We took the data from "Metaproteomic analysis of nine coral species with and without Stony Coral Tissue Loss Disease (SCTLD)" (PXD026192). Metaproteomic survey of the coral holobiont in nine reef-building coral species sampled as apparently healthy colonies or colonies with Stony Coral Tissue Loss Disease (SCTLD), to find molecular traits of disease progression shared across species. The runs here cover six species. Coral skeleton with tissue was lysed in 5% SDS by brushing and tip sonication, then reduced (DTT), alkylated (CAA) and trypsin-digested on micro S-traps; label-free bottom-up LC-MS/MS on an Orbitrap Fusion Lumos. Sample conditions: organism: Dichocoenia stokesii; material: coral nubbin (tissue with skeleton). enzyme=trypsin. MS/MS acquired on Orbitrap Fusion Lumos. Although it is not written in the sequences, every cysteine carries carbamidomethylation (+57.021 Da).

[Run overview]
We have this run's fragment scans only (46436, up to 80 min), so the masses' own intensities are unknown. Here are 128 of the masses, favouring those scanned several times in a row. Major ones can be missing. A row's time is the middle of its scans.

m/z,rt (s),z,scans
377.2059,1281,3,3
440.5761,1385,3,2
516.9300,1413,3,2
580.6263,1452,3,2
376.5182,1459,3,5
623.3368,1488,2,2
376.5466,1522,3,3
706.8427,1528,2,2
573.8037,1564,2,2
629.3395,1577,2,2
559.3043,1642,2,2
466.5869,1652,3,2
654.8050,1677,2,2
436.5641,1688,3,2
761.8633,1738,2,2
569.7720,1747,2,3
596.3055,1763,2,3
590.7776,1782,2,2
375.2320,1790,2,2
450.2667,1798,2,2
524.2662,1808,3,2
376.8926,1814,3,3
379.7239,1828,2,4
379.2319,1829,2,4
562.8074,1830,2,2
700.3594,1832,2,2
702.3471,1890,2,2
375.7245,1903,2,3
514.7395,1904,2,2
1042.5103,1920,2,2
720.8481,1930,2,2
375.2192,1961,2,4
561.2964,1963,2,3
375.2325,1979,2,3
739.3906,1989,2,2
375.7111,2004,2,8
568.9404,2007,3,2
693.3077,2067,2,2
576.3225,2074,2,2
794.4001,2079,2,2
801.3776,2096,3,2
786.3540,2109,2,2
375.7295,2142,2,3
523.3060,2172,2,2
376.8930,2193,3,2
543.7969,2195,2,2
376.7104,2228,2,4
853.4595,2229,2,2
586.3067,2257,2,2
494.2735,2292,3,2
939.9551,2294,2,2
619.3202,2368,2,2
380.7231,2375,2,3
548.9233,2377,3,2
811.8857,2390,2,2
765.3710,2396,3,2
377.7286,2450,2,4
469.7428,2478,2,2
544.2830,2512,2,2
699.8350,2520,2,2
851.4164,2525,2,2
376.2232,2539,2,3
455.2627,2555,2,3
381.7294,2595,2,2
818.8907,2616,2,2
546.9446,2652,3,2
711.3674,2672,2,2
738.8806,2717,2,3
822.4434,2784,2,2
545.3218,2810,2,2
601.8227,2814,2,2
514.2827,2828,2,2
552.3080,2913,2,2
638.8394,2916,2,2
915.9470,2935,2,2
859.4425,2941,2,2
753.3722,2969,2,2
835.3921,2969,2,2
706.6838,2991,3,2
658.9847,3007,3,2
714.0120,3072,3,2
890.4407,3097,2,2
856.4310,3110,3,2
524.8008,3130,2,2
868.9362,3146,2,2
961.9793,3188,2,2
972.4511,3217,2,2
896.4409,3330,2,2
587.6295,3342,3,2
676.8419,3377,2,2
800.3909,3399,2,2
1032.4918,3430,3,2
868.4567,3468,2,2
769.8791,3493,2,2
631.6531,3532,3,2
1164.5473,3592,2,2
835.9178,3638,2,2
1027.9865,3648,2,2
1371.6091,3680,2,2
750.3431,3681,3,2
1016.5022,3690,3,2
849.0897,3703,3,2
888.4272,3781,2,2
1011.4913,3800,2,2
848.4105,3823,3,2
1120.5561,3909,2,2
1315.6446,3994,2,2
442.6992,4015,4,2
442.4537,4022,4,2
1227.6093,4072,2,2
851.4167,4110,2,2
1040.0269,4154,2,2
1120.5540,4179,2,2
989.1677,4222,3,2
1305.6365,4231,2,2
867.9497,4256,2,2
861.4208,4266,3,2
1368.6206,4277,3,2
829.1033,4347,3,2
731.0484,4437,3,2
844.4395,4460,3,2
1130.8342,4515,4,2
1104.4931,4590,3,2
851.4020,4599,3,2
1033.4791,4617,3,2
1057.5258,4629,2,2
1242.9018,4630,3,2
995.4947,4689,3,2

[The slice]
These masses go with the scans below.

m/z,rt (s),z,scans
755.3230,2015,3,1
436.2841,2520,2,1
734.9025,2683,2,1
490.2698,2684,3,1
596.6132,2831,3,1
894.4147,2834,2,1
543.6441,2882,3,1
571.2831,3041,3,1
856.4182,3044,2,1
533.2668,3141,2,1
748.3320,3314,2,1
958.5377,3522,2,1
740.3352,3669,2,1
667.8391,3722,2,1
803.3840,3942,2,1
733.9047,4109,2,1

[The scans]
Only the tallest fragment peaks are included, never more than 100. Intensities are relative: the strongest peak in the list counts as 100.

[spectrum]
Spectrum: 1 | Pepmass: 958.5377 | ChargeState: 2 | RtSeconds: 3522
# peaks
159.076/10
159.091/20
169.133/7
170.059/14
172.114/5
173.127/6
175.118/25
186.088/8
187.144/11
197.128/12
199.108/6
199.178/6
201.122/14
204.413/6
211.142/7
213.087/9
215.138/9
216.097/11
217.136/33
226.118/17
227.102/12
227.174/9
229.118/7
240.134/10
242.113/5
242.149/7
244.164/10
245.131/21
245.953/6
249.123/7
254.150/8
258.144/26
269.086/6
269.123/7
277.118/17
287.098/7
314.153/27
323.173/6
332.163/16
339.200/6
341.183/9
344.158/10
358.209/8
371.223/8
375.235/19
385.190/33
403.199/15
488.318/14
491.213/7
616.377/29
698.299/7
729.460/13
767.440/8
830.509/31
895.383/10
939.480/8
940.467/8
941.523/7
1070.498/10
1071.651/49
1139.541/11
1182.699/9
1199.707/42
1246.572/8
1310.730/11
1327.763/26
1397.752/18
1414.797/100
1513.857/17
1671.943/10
Match: MLSAVSQQIQTIQLSLR (prob. 99%)
What each peak is: 1414.797 -> y12+ | 1071.651 -> y9+ | 1199.707 -> y10+ | 217.136 -> a2+ | 385.190 -> b4-H2O+ | 830.509 -> y7+ | 616.377 -> y5+ | 314.153 -> b3-H2O+ | 1327.763 -> y11+ | 258.144 -> internal-SAV | 175.118 -> y1+ | 245.131 -> b2+ | 375.235 -> y3+ | 1513.857 -> y13+ | 332.163 -> b3+ | 403.199 -> b4+ | 488.318 -> y4+ | 201.122 -> internal-LS | 729.460 -> y6+ | 197.128 -> internal-TI-H2O | 216.097 -> internal-SQ | 1310.730 -> y11-NH3+ | 187.144 -> internal-TI-CO | 1671.943 -> y15+ | 344.158 -> internal-SQQ | 159.076 -> internal-SA | 240.134 -> internal-SAV-H2O | 215.138 -> internal-TI | 358.209 -> y3-NH3+ | 242.149 -> internal-QI | 173.127 -> internal-LS-CO

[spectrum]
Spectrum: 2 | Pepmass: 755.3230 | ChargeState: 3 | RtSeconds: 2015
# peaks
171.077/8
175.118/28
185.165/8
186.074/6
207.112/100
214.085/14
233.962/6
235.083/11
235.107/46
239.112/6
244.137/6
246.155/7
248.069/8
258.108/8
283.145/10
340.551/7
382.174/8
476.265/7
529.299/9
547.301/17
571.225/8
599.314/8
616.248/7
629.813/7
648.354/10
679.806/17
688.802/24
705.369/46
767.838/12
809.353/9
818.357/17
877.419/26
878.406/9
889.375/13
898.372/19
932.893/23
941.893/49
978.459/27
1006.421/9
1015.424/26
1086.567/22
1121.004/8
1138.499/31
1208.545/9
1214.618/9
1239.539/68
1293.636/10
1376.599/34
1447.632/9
Match: AYFSCTSAHTCTGDGTAMVAR (prob. 99%)
What each peak is: 207.112 -> a2+ | 1239.539 -> y12+ | 941.893 -> y18++ | 705.369 -> y7+ | 235.107 -> b2+ | 1376.599 -> y13+ | 1138.499 -> y11+ | 175.118 -> y1+ | 978.459 -> y10+ | 877.419 -> y9+ | 1015.424 -> y19++ | 688.802 -> y13++ | 932.893 -> y18-H2O++ | 898.372 -> y17++ | 547.301 -> y5+ | 818.357 -> y16++ | 679.806 -> y13-H2O++ | 889.375 -> y17-H2O++ | 767.838 -> y15++ | 648.354 -> y6+ | 1006.421 -> y19-H2O++ | 1447.632 -> y14+ | 809.353 -> y16-H2O++ | 382.174 -> b3+ | 248.069 -> internal-SC | 476.265 -> y4+ | 246.155 -> y2+ | 239.112 -> internal-HT

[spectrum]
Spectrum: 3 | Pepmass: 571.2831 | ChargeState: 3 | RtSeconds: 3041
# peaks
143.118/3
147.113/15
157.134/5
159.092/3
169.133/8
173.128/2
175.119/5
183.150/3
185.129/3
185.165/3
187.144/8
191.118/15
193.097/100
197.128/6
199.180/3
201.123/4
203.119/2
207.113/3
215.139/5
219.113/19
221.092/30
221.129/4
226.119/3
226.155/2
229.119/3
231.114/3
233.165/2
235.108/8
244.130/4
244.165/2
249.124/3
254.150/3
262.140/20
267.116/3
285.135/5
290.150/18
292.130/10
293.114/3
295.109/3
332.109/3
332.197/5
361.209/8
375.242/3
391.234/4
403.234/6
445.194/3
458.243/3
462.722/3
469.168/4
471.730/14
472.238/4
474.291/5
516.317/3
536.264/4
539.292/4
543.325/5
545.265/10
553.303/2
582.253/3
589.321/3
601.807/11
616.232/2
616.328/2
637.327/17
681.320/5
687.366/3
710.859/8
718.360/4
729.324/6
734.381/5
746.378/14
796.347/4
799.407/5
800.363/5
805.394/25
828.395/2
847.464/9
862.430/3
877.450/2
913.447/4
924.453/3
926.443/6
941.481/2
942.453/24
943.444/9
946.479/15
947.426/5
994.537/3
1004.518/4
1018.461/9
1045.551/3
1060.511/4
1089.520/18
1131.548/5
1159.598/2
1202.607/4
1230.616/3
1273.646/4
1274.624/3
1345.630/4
Match: GYAFAIFHSEDIVDK (prob. 99%)
What each peak is: 193.097 -> a2+ | 221.092 -> b2+ | 805.394 -> y7+ | 942.453 -> y8+ | 262.140 -> y2+ | 219.113 -> internal-AF | 290.150 -> internal-AFA | 1089.520 -> y9+ | 637.327 -> y11++ | 191.118 -> internal-AF-CO | 147.113 -> y1+ | 746.378 -> y13++ | 471.730 -> y8++ | 601.807 -> y10++ | 292.130 -> b3+ | 545.265 -> y9++ | 235.108 -> internal-YA | 710.859 -> y12++ | 361.209 -> y3+ | 403.234 -> internal-AFAI | 332.197 -> internal-FAI | 285.135 -> internal-FH | 157.134 -> internal-AI-CO | 474.291 -> y4+ | 201.123 -> internal-DI-CO | 1202.607 -> y10+ | 469.168 -> internal-HSED | 244.130 -> y2-H2O+ | 718.360 -> y6+ | 1273.646 -> y11+ | 536.264 -> y9-H2O++ | 589.321 -> y5+ | 229.119 -> internal-DI | 462.722 -> y8-H2O++ | 445.194 -> internal-SEDI | 185.129 -> internal-AI | 207.113 -> internal-YA-CO | 332.109 -> internal-SED

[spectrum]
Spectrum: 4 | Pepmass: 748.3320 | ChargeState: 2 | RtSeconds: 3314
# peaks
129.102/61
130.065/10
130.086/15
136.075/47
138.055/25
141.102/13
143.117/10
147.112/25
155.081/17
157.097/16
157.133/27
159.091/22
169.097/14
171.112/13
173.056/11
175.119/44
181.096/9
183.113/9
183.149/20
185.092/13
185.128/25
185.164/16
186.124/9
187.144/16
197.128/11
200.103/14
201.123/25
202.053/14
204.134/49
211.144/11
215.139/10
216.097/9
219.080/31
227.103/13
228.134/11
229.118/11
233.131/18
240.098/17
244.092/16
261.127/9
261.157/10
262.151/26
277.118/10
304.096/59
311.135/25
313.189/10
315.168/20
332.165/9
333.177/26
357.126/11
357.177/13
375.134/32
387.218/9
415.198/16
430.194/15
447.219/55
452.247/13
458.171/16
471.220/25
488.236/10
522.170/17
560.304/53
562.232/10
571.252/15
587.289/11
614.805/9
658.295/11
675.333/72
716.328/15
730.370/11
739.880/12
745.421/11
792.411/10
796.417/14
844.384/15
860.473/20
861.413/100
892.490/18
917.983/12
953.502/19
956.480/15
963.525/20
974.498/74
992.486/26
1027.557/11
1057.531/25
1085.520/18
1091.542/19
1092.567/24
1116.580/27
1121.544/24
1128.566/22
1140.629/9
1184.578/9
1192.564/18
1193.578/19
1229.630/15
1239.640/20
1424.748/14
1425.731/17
Match: DGMAM(ox)LWDLNEGK (prob. 99%)
What each peak is: 861.413 -> y7+ | 974.498 -> y8+ | 675.333 -> y6+ | 129.102 -> y1-H2O+ | 304.096 -> b3+ | 447.219 -> y4+ | 560.304 -> y5+ | 204.134 -> y2+ | 375.134 -> b4+ | 333.177 -> y3+ | 1057.531 -> y9-CH4SO+ | 147.112 -> y1+ | 1121.544 -> y9+ | 1128.566 -> y10-CH4SO+ | 159.091 -> W immonium | 315.168 -> y3-H2O+ | 1193.578 -> y10+ M+1 | 1192.564 -> y10+ | 522.170 -> b5+ | 458.171 -> b5-CH4SO+ | 415.198 -> internal-LWD | 571.252 -> b6-CH4SO+ | 956.480 -> y8-H2O+ | 130.086 -> y1-NH3+ | 716.328 -> prec-CH4SO++ | 844.384 -> y7-NH3+ | 430.194 -> y4-NH3+ | 357.177 -> internal-LNE | 173.056 -> b2+ | 357.126 -> b4-H2O+ | 658.295 -> y6-NH3+ | 562.232 -> internal-M(ox)LWD | 332.165 -> internal-AM(ox)L | 186.124 -> y2-H2O+

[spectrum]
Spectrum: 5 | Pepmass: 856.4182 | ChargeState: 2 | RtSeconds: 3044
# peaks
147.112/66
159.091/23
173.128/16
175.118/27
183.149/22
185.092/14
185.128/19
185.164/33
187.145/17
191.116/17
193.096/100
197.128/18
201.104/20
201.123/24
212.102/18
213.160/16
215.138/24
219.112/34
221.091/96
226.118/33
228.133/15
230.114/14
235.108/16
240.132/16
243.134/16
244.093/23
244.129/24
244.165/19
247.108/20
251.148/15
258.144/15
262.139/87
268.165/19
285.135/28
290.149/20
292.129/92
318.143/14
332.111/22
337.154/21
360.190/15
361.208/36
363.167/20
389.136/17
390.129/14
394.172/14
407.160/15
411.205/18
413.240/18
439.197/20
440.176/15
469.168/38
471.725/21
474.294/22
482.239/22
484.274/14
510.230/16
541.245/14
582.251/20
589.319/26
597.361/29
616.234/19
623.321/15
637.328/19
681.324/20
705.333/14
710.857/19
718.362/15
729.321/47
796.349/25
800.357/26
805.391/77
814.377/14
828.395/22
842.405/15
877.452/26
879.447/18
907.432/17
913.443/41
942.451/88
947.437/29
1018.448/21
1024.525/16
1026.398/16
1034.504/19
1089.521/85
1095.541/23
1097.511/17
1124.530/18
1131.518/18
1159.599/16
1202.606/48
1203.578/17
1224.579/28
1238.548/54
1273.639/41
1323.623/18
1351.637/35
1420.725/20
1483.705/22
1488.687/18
Same neutral mass as scan 3, at another charge and at about the same time. The peaks in common include that scan's y7+, y8+, y8++, y9+, y10+, y11+, y11++ and y12++.
Match: GYAFAIFHSEDIVDK (prob. 99%)
What each peak is: 193.096 -> a2+ | 221.091 -> b2+ | 292.129 -> b3+ | 942.451 -> y8+ | 262.139 -> y2+ | 1089.521 -> y9+ | 805.391 -> y7+ | 147.112 -> y1+ | 1238.548 -> b11+ | 1202.606 -> y10+ | 1273.639 -> y11+ | 469.168 -> internal-HSED | 361.208 -> y3+ | 1351.637 -> b12+ | 219.112 -> internal-AF | 185.164 -> internal-IV-CO | 285.135 -> internal-FH | 589.319 -> y5+ | 244.129 -> y2-H2O+ | 332.111 -> internal-SED | 474.294 -> y4+ | 482.239 -> a5+ | 471.725 -> y8++ | 439.197 -> b4+ | 290.149 -> internal-AFA | 1420.725 -> y12+ | 637.328 -> y11++ | 185.128 -> internal-AI | 710.857 -> y12++ | 879.447 -> a8+ | 411.205 -> a4+ | 191.116 -> internal-AF-CO | 907.432 -> b8+ | 510.230 -> b5+ | 213.160 -> internal-IV | 235.108 -> internal-YA | 718.362 -> y6+ | 623.321 -> b6+

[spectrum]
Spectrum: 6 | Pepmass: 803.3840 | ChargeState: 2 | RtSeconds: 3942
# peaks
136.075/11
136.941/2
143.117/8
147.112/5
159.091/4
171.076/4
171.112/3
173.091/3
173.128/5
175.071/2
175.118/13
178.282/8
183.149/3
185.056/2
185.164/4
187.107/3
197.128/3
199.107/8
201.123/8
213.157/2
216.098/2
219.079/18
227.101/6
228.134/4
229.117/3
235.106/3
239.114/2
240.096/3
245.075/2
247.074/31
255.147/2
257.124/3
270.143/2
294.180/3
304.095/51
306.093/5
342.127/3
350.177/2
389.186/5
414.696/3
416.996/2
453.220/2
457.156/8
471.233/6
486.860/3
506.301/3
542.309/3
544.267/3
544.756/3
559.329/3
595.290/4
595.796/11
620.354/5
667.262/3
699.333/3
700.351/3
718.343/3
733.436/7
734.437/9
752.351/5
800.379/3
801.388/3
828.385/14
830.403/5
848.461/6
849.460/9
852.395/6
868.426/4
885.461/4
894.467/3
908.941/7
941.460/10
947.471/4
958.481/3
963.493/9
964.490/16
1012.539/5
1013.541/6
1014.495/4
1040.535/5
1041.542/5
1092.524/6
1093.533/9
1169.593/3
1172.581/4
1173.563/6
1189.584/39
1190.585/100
Match: DMGIPEDDINALFR (prob. 99%)
What each peak is: 304.095 -> b3+ | 1189.584 -> y10+ | 247.074 -> b2+ | 219.079 -> a2+ | 175.118 -> y1+ | 963.493 -> y8+ | 457.156 -> internal-PEDD | 733.436 -> y6+ | 848.461 -> y7+ | 1092.524 -> y9+ | 620.354 -> y5+ | 1172.581 -> y10-NH3+ | 595.290 -> y10++ | 342.127 -> internal-PED | 506.301 -> y4+

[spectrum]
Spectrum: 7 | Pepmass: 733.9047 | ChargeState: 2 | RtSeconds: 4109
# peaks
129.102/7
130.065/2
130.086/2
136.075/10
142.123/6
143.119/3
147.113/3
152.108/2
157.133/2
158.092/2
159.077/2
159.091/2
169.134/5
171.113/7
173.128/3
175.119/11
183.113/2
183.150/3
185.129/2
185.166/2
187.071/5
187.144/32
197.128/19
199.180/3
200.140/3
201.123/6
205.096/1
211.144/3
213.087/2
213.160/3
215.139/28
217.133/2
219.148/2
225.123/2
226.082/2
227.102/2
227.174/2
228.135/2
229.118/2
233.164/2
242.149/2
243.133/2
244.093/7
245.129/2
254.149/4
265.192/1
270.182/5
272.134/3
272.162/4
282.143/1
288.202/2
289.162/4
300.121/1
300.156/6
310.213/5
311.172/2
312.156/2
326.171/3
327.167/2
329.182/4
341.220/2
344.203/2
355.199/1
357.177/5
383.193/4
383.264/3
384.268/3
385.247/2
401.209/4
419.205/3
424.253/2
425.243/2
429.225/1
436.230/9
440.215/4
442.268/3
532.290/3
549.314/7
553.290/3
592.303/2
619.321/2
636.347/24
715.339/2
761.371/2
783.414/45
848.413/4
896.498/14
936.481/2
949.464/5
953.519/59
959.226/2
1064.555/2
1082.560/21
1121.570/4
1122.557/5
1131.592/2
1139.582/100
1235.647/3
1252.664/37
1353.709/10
Match: ITIGEGLFSLFNR (prob. 99%)
What each peak is: 1139.582 -> y10+ | 953.519 -> y8+ | 783.414 -> y6+ | 1252.664 -> y11+ | 187.144 -> a2+ | 215.139 -> b2+ | 636.347 -> y5+ | 1082.560 -> y9+ | 197.128 -> b2-H2O+ | 896.498 -> y7+ | 175.119 -> y1+ | 1353.709 -> y12+ | 436.230 -> y3+ | 171.113 -> internal-IG | 244.093 -> internal-GEG | 549.314 -> y4+ | 300.156 -> internal-IGE | 201.123 -> internal-SL | 187.071 -> internal-GE | 310.213 -> b3-H2O+ | 1122.557 -> y10-NH3+ | 357.177 -> internal-IGEG | 1121.570 -> y10-H2O+ | 272.162 -> internal-TIG | 254.149 -> internal-TIG-H2O | 289.162 -> y2+ | 419.205 -> y3-NH3+ | 173.128 -> internal-SL-CO | 1235.647 -> y11-NH3+ | 272.134 -> y2-NH3+ | 143.119 -> internal-IG-CO | 532.290 -> y4-NH3+ | 1064.555 -> y9-H2O+ | 183.113 -> internal-SL-H2O | 385.247 -> b4+ | 619.321 -> y5-NH3+ | 159.077 -> internal-GE-CO | 158.092 -> y1-NH3+ | 226.082 -> internal-GEG-H2O | 282.143 -> internal-IGE-H2O

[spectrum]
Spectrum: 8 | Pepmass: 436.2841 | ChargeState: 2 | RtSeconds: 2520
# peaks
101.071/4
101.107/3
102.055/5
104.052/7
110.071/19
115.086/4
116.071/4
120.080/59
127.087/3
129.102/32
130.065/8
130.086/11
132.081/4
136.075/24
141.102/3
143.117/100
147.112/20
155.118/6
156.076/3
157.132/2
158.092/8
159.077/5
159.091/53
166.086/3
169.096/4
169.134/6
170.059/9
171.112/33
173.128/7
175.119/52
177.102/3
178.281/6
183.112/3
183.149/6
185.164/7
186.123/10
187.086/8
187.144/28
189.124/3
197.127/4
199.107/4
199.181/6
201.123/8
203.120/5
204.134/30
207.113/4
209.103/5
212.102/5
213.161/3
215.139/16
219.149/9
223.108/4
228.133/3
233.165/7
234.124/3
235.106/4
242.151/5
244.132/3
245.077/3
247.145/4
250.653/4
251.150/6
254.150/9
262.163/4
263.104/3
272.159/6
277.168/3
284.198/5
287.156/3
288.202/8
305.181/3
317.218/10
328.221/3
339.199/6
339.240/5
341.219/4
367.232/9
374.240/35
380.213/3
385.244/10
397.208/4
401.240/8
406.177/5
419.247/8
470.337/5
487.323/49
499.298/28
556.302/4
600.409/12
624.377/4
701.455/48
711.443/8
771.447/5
Match: AVTILGLGK (prob. 99%)
What each peak is: 143.117 -> a2+ | 487.323 -> y5+ | 701.455 -> y7+ | 374.240 -> y4+ | 171.112 -> b2+ | 129.102 -> y1-H2O+ | 204.134 -> y2+ | 147.112 -> y1+ | 600.409 -> y6+ | 130.086 -> y1-NH3+ | 385.244 -> b4+ | 317.218 -> y3+ | 186.123 -> y2-H2O+ | 254.150 -> b3-H2O+ | 367.232 -> b4-H2O+ | 272.159 -> b3+ | 284.198 -> internal-ILG | 341.219 -> internal-LGLG | 228.133 -> internal-GLG | 101.107 -> K immonium | 328.221 -> internal-TIL

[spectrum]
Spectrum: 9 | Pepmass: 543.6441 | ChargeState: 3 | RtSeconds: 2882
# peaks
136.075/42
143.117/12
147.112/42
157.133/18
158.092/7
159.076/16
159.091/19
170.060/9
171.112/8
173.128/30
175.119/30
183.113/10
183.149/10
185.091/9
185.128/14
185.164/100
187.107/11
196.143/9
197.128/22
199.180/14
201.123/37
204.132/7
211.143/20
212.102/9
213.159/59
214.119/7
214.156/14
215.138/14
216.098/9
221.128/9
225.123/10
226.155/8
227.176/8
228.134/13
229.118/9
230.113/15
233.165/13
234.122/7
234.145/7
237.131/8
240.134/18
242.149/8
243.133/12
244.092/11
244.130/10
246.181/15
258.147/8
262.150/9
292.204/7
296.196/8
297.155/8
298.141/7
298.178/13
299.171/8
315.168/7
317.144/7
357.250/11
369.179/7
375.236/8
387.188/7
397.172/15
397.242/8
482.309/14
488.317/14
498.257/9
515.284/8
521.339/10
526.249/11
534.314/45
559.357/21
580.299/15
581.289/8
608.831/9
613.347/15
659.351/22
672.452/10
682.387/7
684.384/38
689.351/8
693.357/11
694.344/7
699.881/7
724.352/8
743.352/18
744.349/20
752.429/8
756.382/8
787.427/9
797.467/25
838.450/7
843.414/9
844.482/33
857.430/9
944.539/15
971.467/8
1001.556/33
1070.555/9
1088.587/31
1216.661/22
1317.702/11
Match: VLVTGASGFLAMHVVK (prob. 99%)
What each peak is: 185.164 -> a2+ | 213.159 -> b2+ | 147.112 -> y1+ | 684.384 -> y6+ | 1001.556 -> y9+ | 1088.587 -> y10+ | 173.128 -> y3++ | 797.467 -> y7+ | 659.351 -> y13++ | 246.181 -> y2+ | 613.347 -> y5+ | 230.113 -> internal-TGA | 944.539 -> y8+ | 482.309 -> y4+ | 1317.702 -> y13+ | 212.102 -> internal-TGA-H2O | 608.831 -> y12++ | 216.098 -> internal-GAS | 317.144 -> internal-TGAS | 699.881 -> y14-H2O++

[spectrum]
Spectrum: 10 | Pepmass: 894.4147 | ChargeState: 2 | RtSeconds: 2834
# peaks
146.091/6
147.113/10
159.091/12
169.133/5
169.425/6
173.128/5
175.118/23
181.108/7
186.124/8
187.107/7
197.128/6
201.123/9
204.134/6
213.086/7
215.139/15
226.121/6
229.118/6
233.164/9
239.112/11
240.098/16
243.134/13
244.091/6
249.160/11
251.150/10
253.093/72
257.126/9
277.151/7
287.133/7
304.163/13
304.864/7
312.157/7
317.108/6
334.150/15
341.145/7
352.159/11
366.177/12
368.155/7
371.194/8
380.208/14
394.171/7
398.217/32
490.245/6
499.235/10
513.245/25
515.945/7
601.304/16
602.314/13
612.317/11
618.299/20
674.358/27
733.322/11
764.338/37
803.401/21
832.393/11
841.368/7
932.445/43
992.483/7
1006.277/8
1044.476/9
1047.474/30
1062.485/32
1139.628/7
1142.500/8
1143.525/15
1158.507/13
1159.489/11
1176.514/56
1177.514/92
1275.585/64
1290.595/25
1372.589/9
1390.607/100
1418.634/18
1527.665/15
Match: FLHDVEDEEAWIRE (prob. 99%)
What each peak is: 1390.607 -> y11+ | 253.093 -> internal-HD | 1275.585 -> y10+ | 1176.514 -> y9+ | 932.445 -> y7+ | 764.338 -> y12++ | 398.217 -> b3+ | 1047.474 -> y8+ | 674.358 -> y5+ | 513.245 -> b4+ | 803.401 -> y6+ | 1527.665 -> y12+ | 380.208 -> b3-H2O+ | 304.163 -> y2+ | 1158.507 -> y9-H2O+ | 159.091 -> W immonium | 366.177 -> internal-LHD | 1159.489 -> y9-NH3+ | 612.317 -> b5+ | 352.159 -> internal-HDV | 251.150 -> internal-LH | 1372.589 -> y11-H2O+ | 201.123 -> internal-VE-CO | 233.164 -> a2+ | 287.133 -> y2-NH3+ | 229.118 -> internal-VE

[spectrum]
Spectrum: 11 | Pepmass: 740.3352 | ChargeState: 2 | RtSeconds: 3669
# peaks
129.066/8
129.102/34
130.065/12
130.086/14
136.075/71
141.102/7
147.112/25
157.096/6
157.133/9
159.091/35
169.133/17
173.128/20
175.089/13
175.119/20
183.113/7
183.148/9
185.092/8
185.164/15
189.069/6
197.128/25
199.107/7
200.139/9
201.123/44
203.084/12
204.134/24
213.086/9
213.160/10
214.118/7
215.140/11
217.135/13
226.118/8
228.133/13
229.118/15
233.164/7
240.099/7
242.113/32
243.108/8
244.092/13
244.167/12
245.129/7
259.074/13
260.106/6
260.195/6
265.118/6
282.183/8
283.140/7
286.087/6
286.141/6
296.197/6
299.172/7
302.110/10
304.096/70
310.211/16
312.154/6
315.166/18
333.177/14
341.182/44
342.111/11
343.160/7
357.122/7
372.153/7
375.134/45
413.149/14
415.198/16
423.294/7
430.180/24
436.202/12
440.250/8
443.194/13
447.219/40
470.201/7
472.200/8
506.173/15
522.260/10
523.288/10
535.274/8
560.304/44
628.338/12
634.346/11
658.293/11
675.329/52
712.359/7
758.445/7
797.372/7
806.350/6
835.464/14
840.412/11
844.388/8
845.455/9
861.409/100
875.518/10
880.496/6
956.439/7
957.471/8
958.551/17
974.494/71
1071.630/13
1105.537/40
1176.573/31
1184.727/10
Relative to scan 4, the neutral mass is about 15.99 Da lighter. Shared peaks include scan 4's y1+, y2+, y3+, y4+, y5+, y6+, y7+ and y8+. Moved by the same mass: that scan's b5+ to 506.173, y9+ to 1105.537, y10+ to 1176.573.
Match: DGMAMLWDLNEGK (prob. 99%)
What each peak is: 861.409 -> y7+ | 974.494 -> y8+ | 304.096 -> b3+ | 675.329 -> y6+ | 375.134 -> b4+ | 201.123 -> internal-DL-CO | 560.304 -> y5+ | 447.219 -> y4+ | 1105.537 -> y9+ | 159.091 -> W immonium | 129.102 -> y1-H2O+ | 1176.573 -> y10+ | 147.112 -> y1+ | 204.134 -> y2+ | 315.166 -> y3-H2O+ | 415.198 -> internal-LWD | 229.118 -> internal-DL | 506.173 -> b5+ | 130.086 -> y1-NH3+ | 333.177 -> y3+ | 175.089 -> internal-MA-CO | 244.092 -> internal-NE | 228.133 -> internal-LN | 203.084 -> internal-MA | 200.139 -> internal-LN-CO | 844.388 -> y7-NH3+ | 957.471 -> y8-NH3+ | 472.200 -> internal-DLNE | 357.122 -> b4-H2O+ | 343.160 -> internal-DLN | 189.069 -> internal-GM | 260.106 -> internal-GMA | 286.087 -> b3-H2O+

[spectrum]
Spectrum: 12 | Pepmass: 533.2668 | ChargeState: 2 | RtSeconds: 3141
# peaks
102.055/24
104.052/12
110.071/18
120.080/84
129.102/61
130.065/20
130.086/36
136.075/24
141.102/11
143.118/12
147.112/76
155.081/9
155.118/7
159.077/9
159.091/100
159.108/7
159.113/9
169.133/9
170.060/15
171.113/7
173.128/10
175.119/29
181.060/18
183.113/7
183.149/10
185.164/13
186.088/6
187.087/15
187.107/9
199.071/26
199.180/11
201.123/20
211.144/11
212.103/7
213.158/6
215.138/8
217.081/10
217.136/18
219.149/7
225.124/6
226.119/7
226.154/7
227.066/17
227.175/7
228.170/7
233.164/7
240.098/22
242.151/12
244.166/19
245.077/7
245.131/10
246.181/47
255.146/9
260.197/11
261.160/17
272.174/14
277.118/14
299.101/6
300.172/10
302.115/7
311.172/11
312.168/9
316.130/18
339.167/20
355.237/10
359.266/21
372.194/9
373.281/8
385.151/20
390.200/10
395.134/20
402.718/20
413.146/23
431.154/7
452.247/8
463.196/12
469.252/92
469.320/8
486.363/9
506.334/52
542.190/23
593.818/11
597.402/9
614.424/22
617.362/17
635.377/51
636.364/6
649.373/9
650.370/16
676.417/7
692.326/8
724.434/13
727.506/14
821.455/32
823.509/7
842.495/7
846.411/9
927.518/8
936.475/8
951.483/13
Match: EDWEFLVK (prob. 99%)
What each peak is: 159.091 -> W immonium | 120.080 -> F immonium | 147.112 -> y1+ | 129.102 -> y1-H2O+ | 506.334 -> y4+ | 635.377 -> y5+ | 246.181 -> y2+ | 130.086 -> y1-NH3+ | 821.455 -> y6+ | 102.055 -> a1+ | 542.190 -> b4-H2O+ | 413.146 -> b3-H2O+ | 359.266 -> y3+ | 402.718 -> y6-NH3++ | 227.066 -> b2-H2O+ | 617.362 -> y5-H2O+ | 463.196 -> internal-WEF | 217.081 -> a2+ | 390.200 -> internal-EFL | 372.194 -> internal-EFL-H2O | 936.475 -> y7+ | 245.077 -> b2+ | 431.154 -> b3+ | 228.170 -> y2-H2O+

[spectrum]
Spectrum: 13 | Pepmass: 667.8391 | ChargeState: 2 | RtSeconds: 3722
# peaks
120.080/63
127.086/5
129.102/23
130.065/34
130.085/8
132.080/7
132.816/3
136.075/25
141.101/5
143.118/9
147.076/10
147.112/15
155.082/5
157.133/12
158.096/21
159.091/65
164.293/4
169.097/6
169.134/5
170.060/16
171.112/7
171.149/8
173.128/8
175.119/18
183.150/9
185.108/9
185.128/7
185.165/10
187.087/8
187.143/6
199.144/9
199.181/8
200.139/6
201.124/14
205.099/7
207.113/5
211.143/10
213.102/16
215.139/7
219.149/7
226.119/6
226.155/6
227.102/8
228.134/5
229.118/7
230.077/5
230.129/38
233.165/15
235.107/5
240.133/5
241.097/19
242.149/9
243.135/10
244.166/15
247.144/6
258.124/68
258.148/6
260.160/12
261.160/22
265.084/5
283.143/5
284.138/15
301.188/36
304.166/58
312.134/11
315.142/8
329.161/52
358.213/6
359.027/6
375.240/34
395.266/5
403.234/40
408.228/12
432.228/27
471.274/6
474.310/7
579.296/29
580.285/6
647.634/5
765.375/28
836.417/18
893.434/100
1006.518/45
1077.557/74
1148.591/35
Match: WAALGAWFMGPK (prob. 99%)
What each peak is: 893.434 -> y8+ | 1077.557 -> y10+ | 258.124 -> b2+ | 159.091 -> W immonium | 120.080 -> F immonium | 329.161 -> b3+ | 1006.518 -> y9+ | 230.129 -> a2+ | 301.188 -> y3+ | 1148.591 -> y11+ | 579.296 -> y5+ | 765.375 -> y6+ | 432.228 -> y4+ | 129.102 -> y1-H2O+ | 836.417 -> y7+ | 147.112 -> y1+ | 244.166 -> y2+ | 157.133 -> internal-AL-CO | 143.118 -> internal-LG-CO | 242.149 -> internal-ALG | 130.085 -> y1-NH3+ | 171.112 -> internal-LG | 185.128 -> internal-AL | 226.155 -> y2-H2O+ | 155.082 -> internal-GP | 127.086 -> internal-GP-CO

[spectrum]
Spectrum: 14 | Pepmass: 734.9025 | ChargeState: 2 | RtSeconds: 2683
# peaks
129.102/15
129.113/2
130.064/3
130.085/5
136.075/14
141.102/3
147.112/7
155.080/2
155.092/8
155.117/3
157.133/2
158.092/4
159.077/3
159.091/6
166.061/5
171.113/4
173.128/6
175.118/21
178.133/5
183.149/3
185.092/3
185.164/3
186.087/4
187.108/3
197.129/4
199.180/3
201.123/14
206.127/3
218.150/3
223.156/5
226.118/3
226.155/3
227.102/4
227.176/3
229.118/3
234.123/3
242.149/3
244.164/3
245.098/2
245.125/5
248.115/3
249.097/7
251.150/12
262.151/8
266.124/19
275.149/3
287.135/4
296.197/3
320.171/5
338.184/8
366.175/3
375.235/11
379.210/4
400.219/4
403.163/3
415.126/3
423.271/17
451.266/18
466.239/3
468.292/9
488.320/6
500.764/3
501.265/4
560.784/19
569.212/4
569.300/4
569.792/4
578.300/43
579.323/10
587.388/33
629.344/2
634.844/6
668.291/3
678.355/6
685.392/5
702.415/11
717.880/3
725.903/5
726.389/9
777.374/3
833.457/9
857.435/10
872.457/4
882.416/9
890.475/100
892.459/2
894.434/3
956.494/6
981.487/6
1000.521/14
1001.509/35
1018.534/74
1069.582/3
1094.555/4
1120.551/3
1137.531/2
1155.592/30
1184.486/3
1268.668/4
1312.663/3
Match: LSIHQGMDVILSR (prob. 99%)
What each peak is: 890.475 -> y8+ | 1018.534 -> y9+ | 578.300 -> y10++ | 1001.509 -> y9-NH3+ | 587.388 -> y5+ | 1155.592 -> y10+ | 175.118 -> y1+ | 266.124 -> internal-HQ | 451.266 -> b4+ | 423.271 -> a4+ | 1000.521 -> y9-H2O+ | 201.123 -> b2+ | 251.150 -> internal-IH | 702.415 -> y6+ | 375.235 -> y3+ | 579.323 -> b5+ | 833.457 -> y7+ | 882.416 -> b8+ | 726.389 -> prec-NH3++ | 262.151 -> y2+ | 338.184 -> internal-SIH | 634.844 -> y11++ | 488.320 -> y4+ | 173.128 -> a2+ | 981.487 -> b9+ | 678.355 -> y12++ | 223.156 -> internal-IH-CO | 245.125 -> y2-NH3+ | 320.171 -> internal-SIH-H2O | 725.903 -> prec-H2O++ | 685.392 -> y6-NH3+ | 379.210 -> internal-IHQ | 1094.555 -> b10+ | 872.457 -> y8-H2O+ | 158.092 -> y1-NH3+ | 569.792 -> y10-NH3++ | 569.300 -> y10-H2O++ | 186.087 -> internal-QG | 1268.668 -> y11+ | 466.239 -> internal-SIHQ | 296.197 -> b3-H2O+ | 403.163 -> internal-GMDV | 500.764 -> y9-H2O++ | 199.180 -> internal-IL-CO | 227.176 -> internal-IL | 129.113 -> R immonium

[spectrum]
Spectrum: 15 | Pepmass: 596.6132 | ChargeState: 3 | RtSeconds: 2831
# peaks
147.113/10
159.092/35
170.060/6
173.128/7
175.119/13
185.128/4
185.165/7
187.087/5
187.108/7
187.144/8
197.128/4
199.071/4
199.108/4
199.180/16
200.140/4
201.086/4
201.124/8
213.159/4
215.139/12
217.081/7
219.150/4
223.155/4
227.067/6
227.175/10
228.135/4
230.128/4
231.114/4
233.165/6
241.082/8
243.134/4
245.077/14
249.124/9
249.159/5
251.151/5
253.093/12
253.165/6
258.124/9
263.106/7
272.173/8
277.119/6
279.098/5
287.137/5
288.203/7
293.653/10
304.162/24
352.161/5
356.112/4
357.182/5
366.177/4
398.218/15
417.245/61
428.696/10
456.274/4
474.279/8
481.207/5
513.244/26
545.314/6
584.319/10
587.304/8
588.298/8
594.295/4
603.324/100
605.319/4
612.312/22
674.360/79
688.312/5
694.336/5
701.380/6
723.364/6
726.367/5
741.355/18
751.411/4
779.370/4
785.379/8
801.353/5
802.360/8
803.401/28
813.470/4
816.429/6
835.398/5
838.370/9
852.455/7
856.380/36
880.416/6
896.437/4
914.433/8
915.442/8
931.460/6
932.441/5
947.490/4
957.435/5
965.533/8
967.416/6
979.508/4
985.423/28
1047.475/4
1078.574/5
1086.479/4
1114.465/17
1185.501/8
Same neutral mass as scan 10, at another charge and at about the same time. Recurring here: that scan's b3+, b4+, b5+, y2+, y5+, y6+, y7+ and y8+.
Match: FLHDVEDEEAWIRE (prob. 99%)
What each peak is: 603.324 -> y4+ | 674.360 -> y5+ | 417.245 -> y3+ | 856.380 -> b7+ | 159.092 -> W immonium | 803.401 -> y6+ | 985.423 -> b8+ | 513.244 -> b4+ | 304.162 -> y2+ | 612.312 -> b5+ | 741.355 -> b6+ | 1114.465 -> b9+ | 398.218 -> b3+ | 245.077 -> internal-ED | 253.093 -> internal-HD | 293.653 -> y4-NH3++ | 428.696 -> b7++ | 584.319 -> a5+ | 258.124 -> internal-AW | 838.370 -> b7-H2O+ | 1185.501 -> b10+ | 915.442 -> y7-H2O+ M+1 | 914.433 -> y7-H2O+ | 217.081 -> internal-ED-CO | 233.165 -> a2+ | 967.416 -> b8-H2O+ | 227.067 -> internal-ED-H2O | 932.441 -> y7+ | 287.137 -> y2-NH3+ | 957.435 -> a8+ | 481.207 -> internal-HDVE | 352.161 -> internal-HDV | 251.151 -> internal-LH | 366.177 -> internal-LHD | 230.128 -> internal-AW-CO | 456.274 -> internal-WIR | 223.155 -> internal-LH-CO | 1047.475 -> y8+ | 201.086 -> internal-EA

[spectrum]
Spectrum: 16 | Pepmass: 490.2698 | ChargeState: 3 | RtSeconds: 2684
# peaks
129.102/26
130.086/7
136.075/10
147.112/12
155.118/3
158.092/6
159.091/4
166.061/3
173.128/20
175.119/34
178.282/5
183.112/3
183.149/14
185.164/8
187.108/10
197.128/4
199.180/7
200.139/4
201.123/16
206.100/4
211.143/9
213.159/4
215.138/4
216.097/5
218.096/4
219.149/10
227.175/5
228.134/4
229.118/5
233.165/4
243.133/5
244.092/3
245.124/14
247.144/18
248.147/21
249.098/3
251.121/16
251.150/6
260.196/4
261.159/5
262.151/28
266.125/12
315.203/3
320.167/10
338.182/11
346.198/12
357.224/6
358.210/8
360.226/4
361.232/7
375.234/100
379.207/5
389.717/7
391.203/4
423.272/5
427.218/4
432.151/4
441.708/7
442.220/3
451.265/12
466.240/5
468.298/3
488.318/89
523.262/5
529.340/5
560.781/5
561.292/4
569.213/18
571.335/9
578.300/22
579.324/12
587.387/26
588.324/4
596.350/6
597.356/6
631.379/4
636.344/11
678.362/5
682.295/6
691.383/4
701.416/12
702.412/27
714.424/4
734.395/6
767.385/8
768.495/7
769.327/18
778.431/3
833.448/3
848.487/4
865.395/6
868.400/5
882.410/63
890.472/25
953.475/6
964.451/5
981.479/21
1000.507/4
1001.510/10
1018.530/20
The same neutral mass as scan 14, at another charge and at about the same time. The peaks in common include scan 14's y4+, y5+, y6+, y7+, y8+, y9+, y10++ and y12++.
Match: LSIHQGMDVILSR (prob. 99%)
What each peak is: 375.234 -> y3+ | 488.318 -> y4+ | 882.410 -> b8+ | 175.119 -> y1+ | 262.151 -> y2+ | 702.412 -> y6+ | 587.387 -> y5+ | 890.472 -> y8+ | 578.300 -> y10++ | 981.479 -> b9+ | 173.128 -> a2+ | 1018.530 -> y9+ | 201.123 -> b2+ | 245.124 -> y2-NH3+ | 451.265 -> b4+ | 266.125 -> internal-HQ | 579.324 -> b5+ | 338.182 -> internal-SIH | 636.344 -> b6+ | 1001.510 -> y9-NH3+ | 185.164 -> internal-VI-CO | 767.385 -> b7+ | 358.210 -> y3-NH3+ | 441.708 -> b8++ | 199.180 -> internal-IL-CO | 357.224 -> y3-H2O+ | 158.092 -> y1-NH3+ | 251.150 -> internal-IH | 678.362 -> y12++ | 379.207 -> internal-IHQ | 423.272 -> a4+ | 466.240 -> internal-SIHQ | 227.175 -> internal-IL | 964.451 -> b9-NH3+ | 432.151 -> internal-QGMD | 213.159 -> internal-VI | 183.112 -> b2-H2O+ | 833.448 -> y7+

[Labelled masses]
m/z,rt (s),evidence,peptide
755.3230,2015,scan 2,AYFSCTSAHTCTGDGTAMVAR
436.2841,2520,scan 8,AVTILGLGK
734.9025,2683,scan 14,LSIHQGMDVILSR
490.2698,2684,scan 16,LSIHQGMDVILSR
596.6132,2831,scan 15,FLHDVEDEEAWIRE
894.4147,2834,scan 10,FLHDVEDEEAWIRE
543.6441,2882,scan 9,VLVTGASGFLAMHVVK
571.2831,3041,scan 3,GYAFAIFHSEDIVDK
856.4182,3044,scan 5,GYAFAIFHSEDIVDK
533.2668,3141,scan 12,EDWEFLVK
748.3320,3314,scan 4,DGMAM(ox)LWDLNEGK
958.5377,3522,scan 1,MLSAVSQQIQTIQLSLR
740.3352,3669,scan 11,DGMAMLWDLNEGK
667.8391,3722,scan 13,WAALGAWFMGPK
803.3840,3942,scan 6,DMGIPEDDINALFR
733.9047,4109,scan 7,ITIGEGLFSLFNR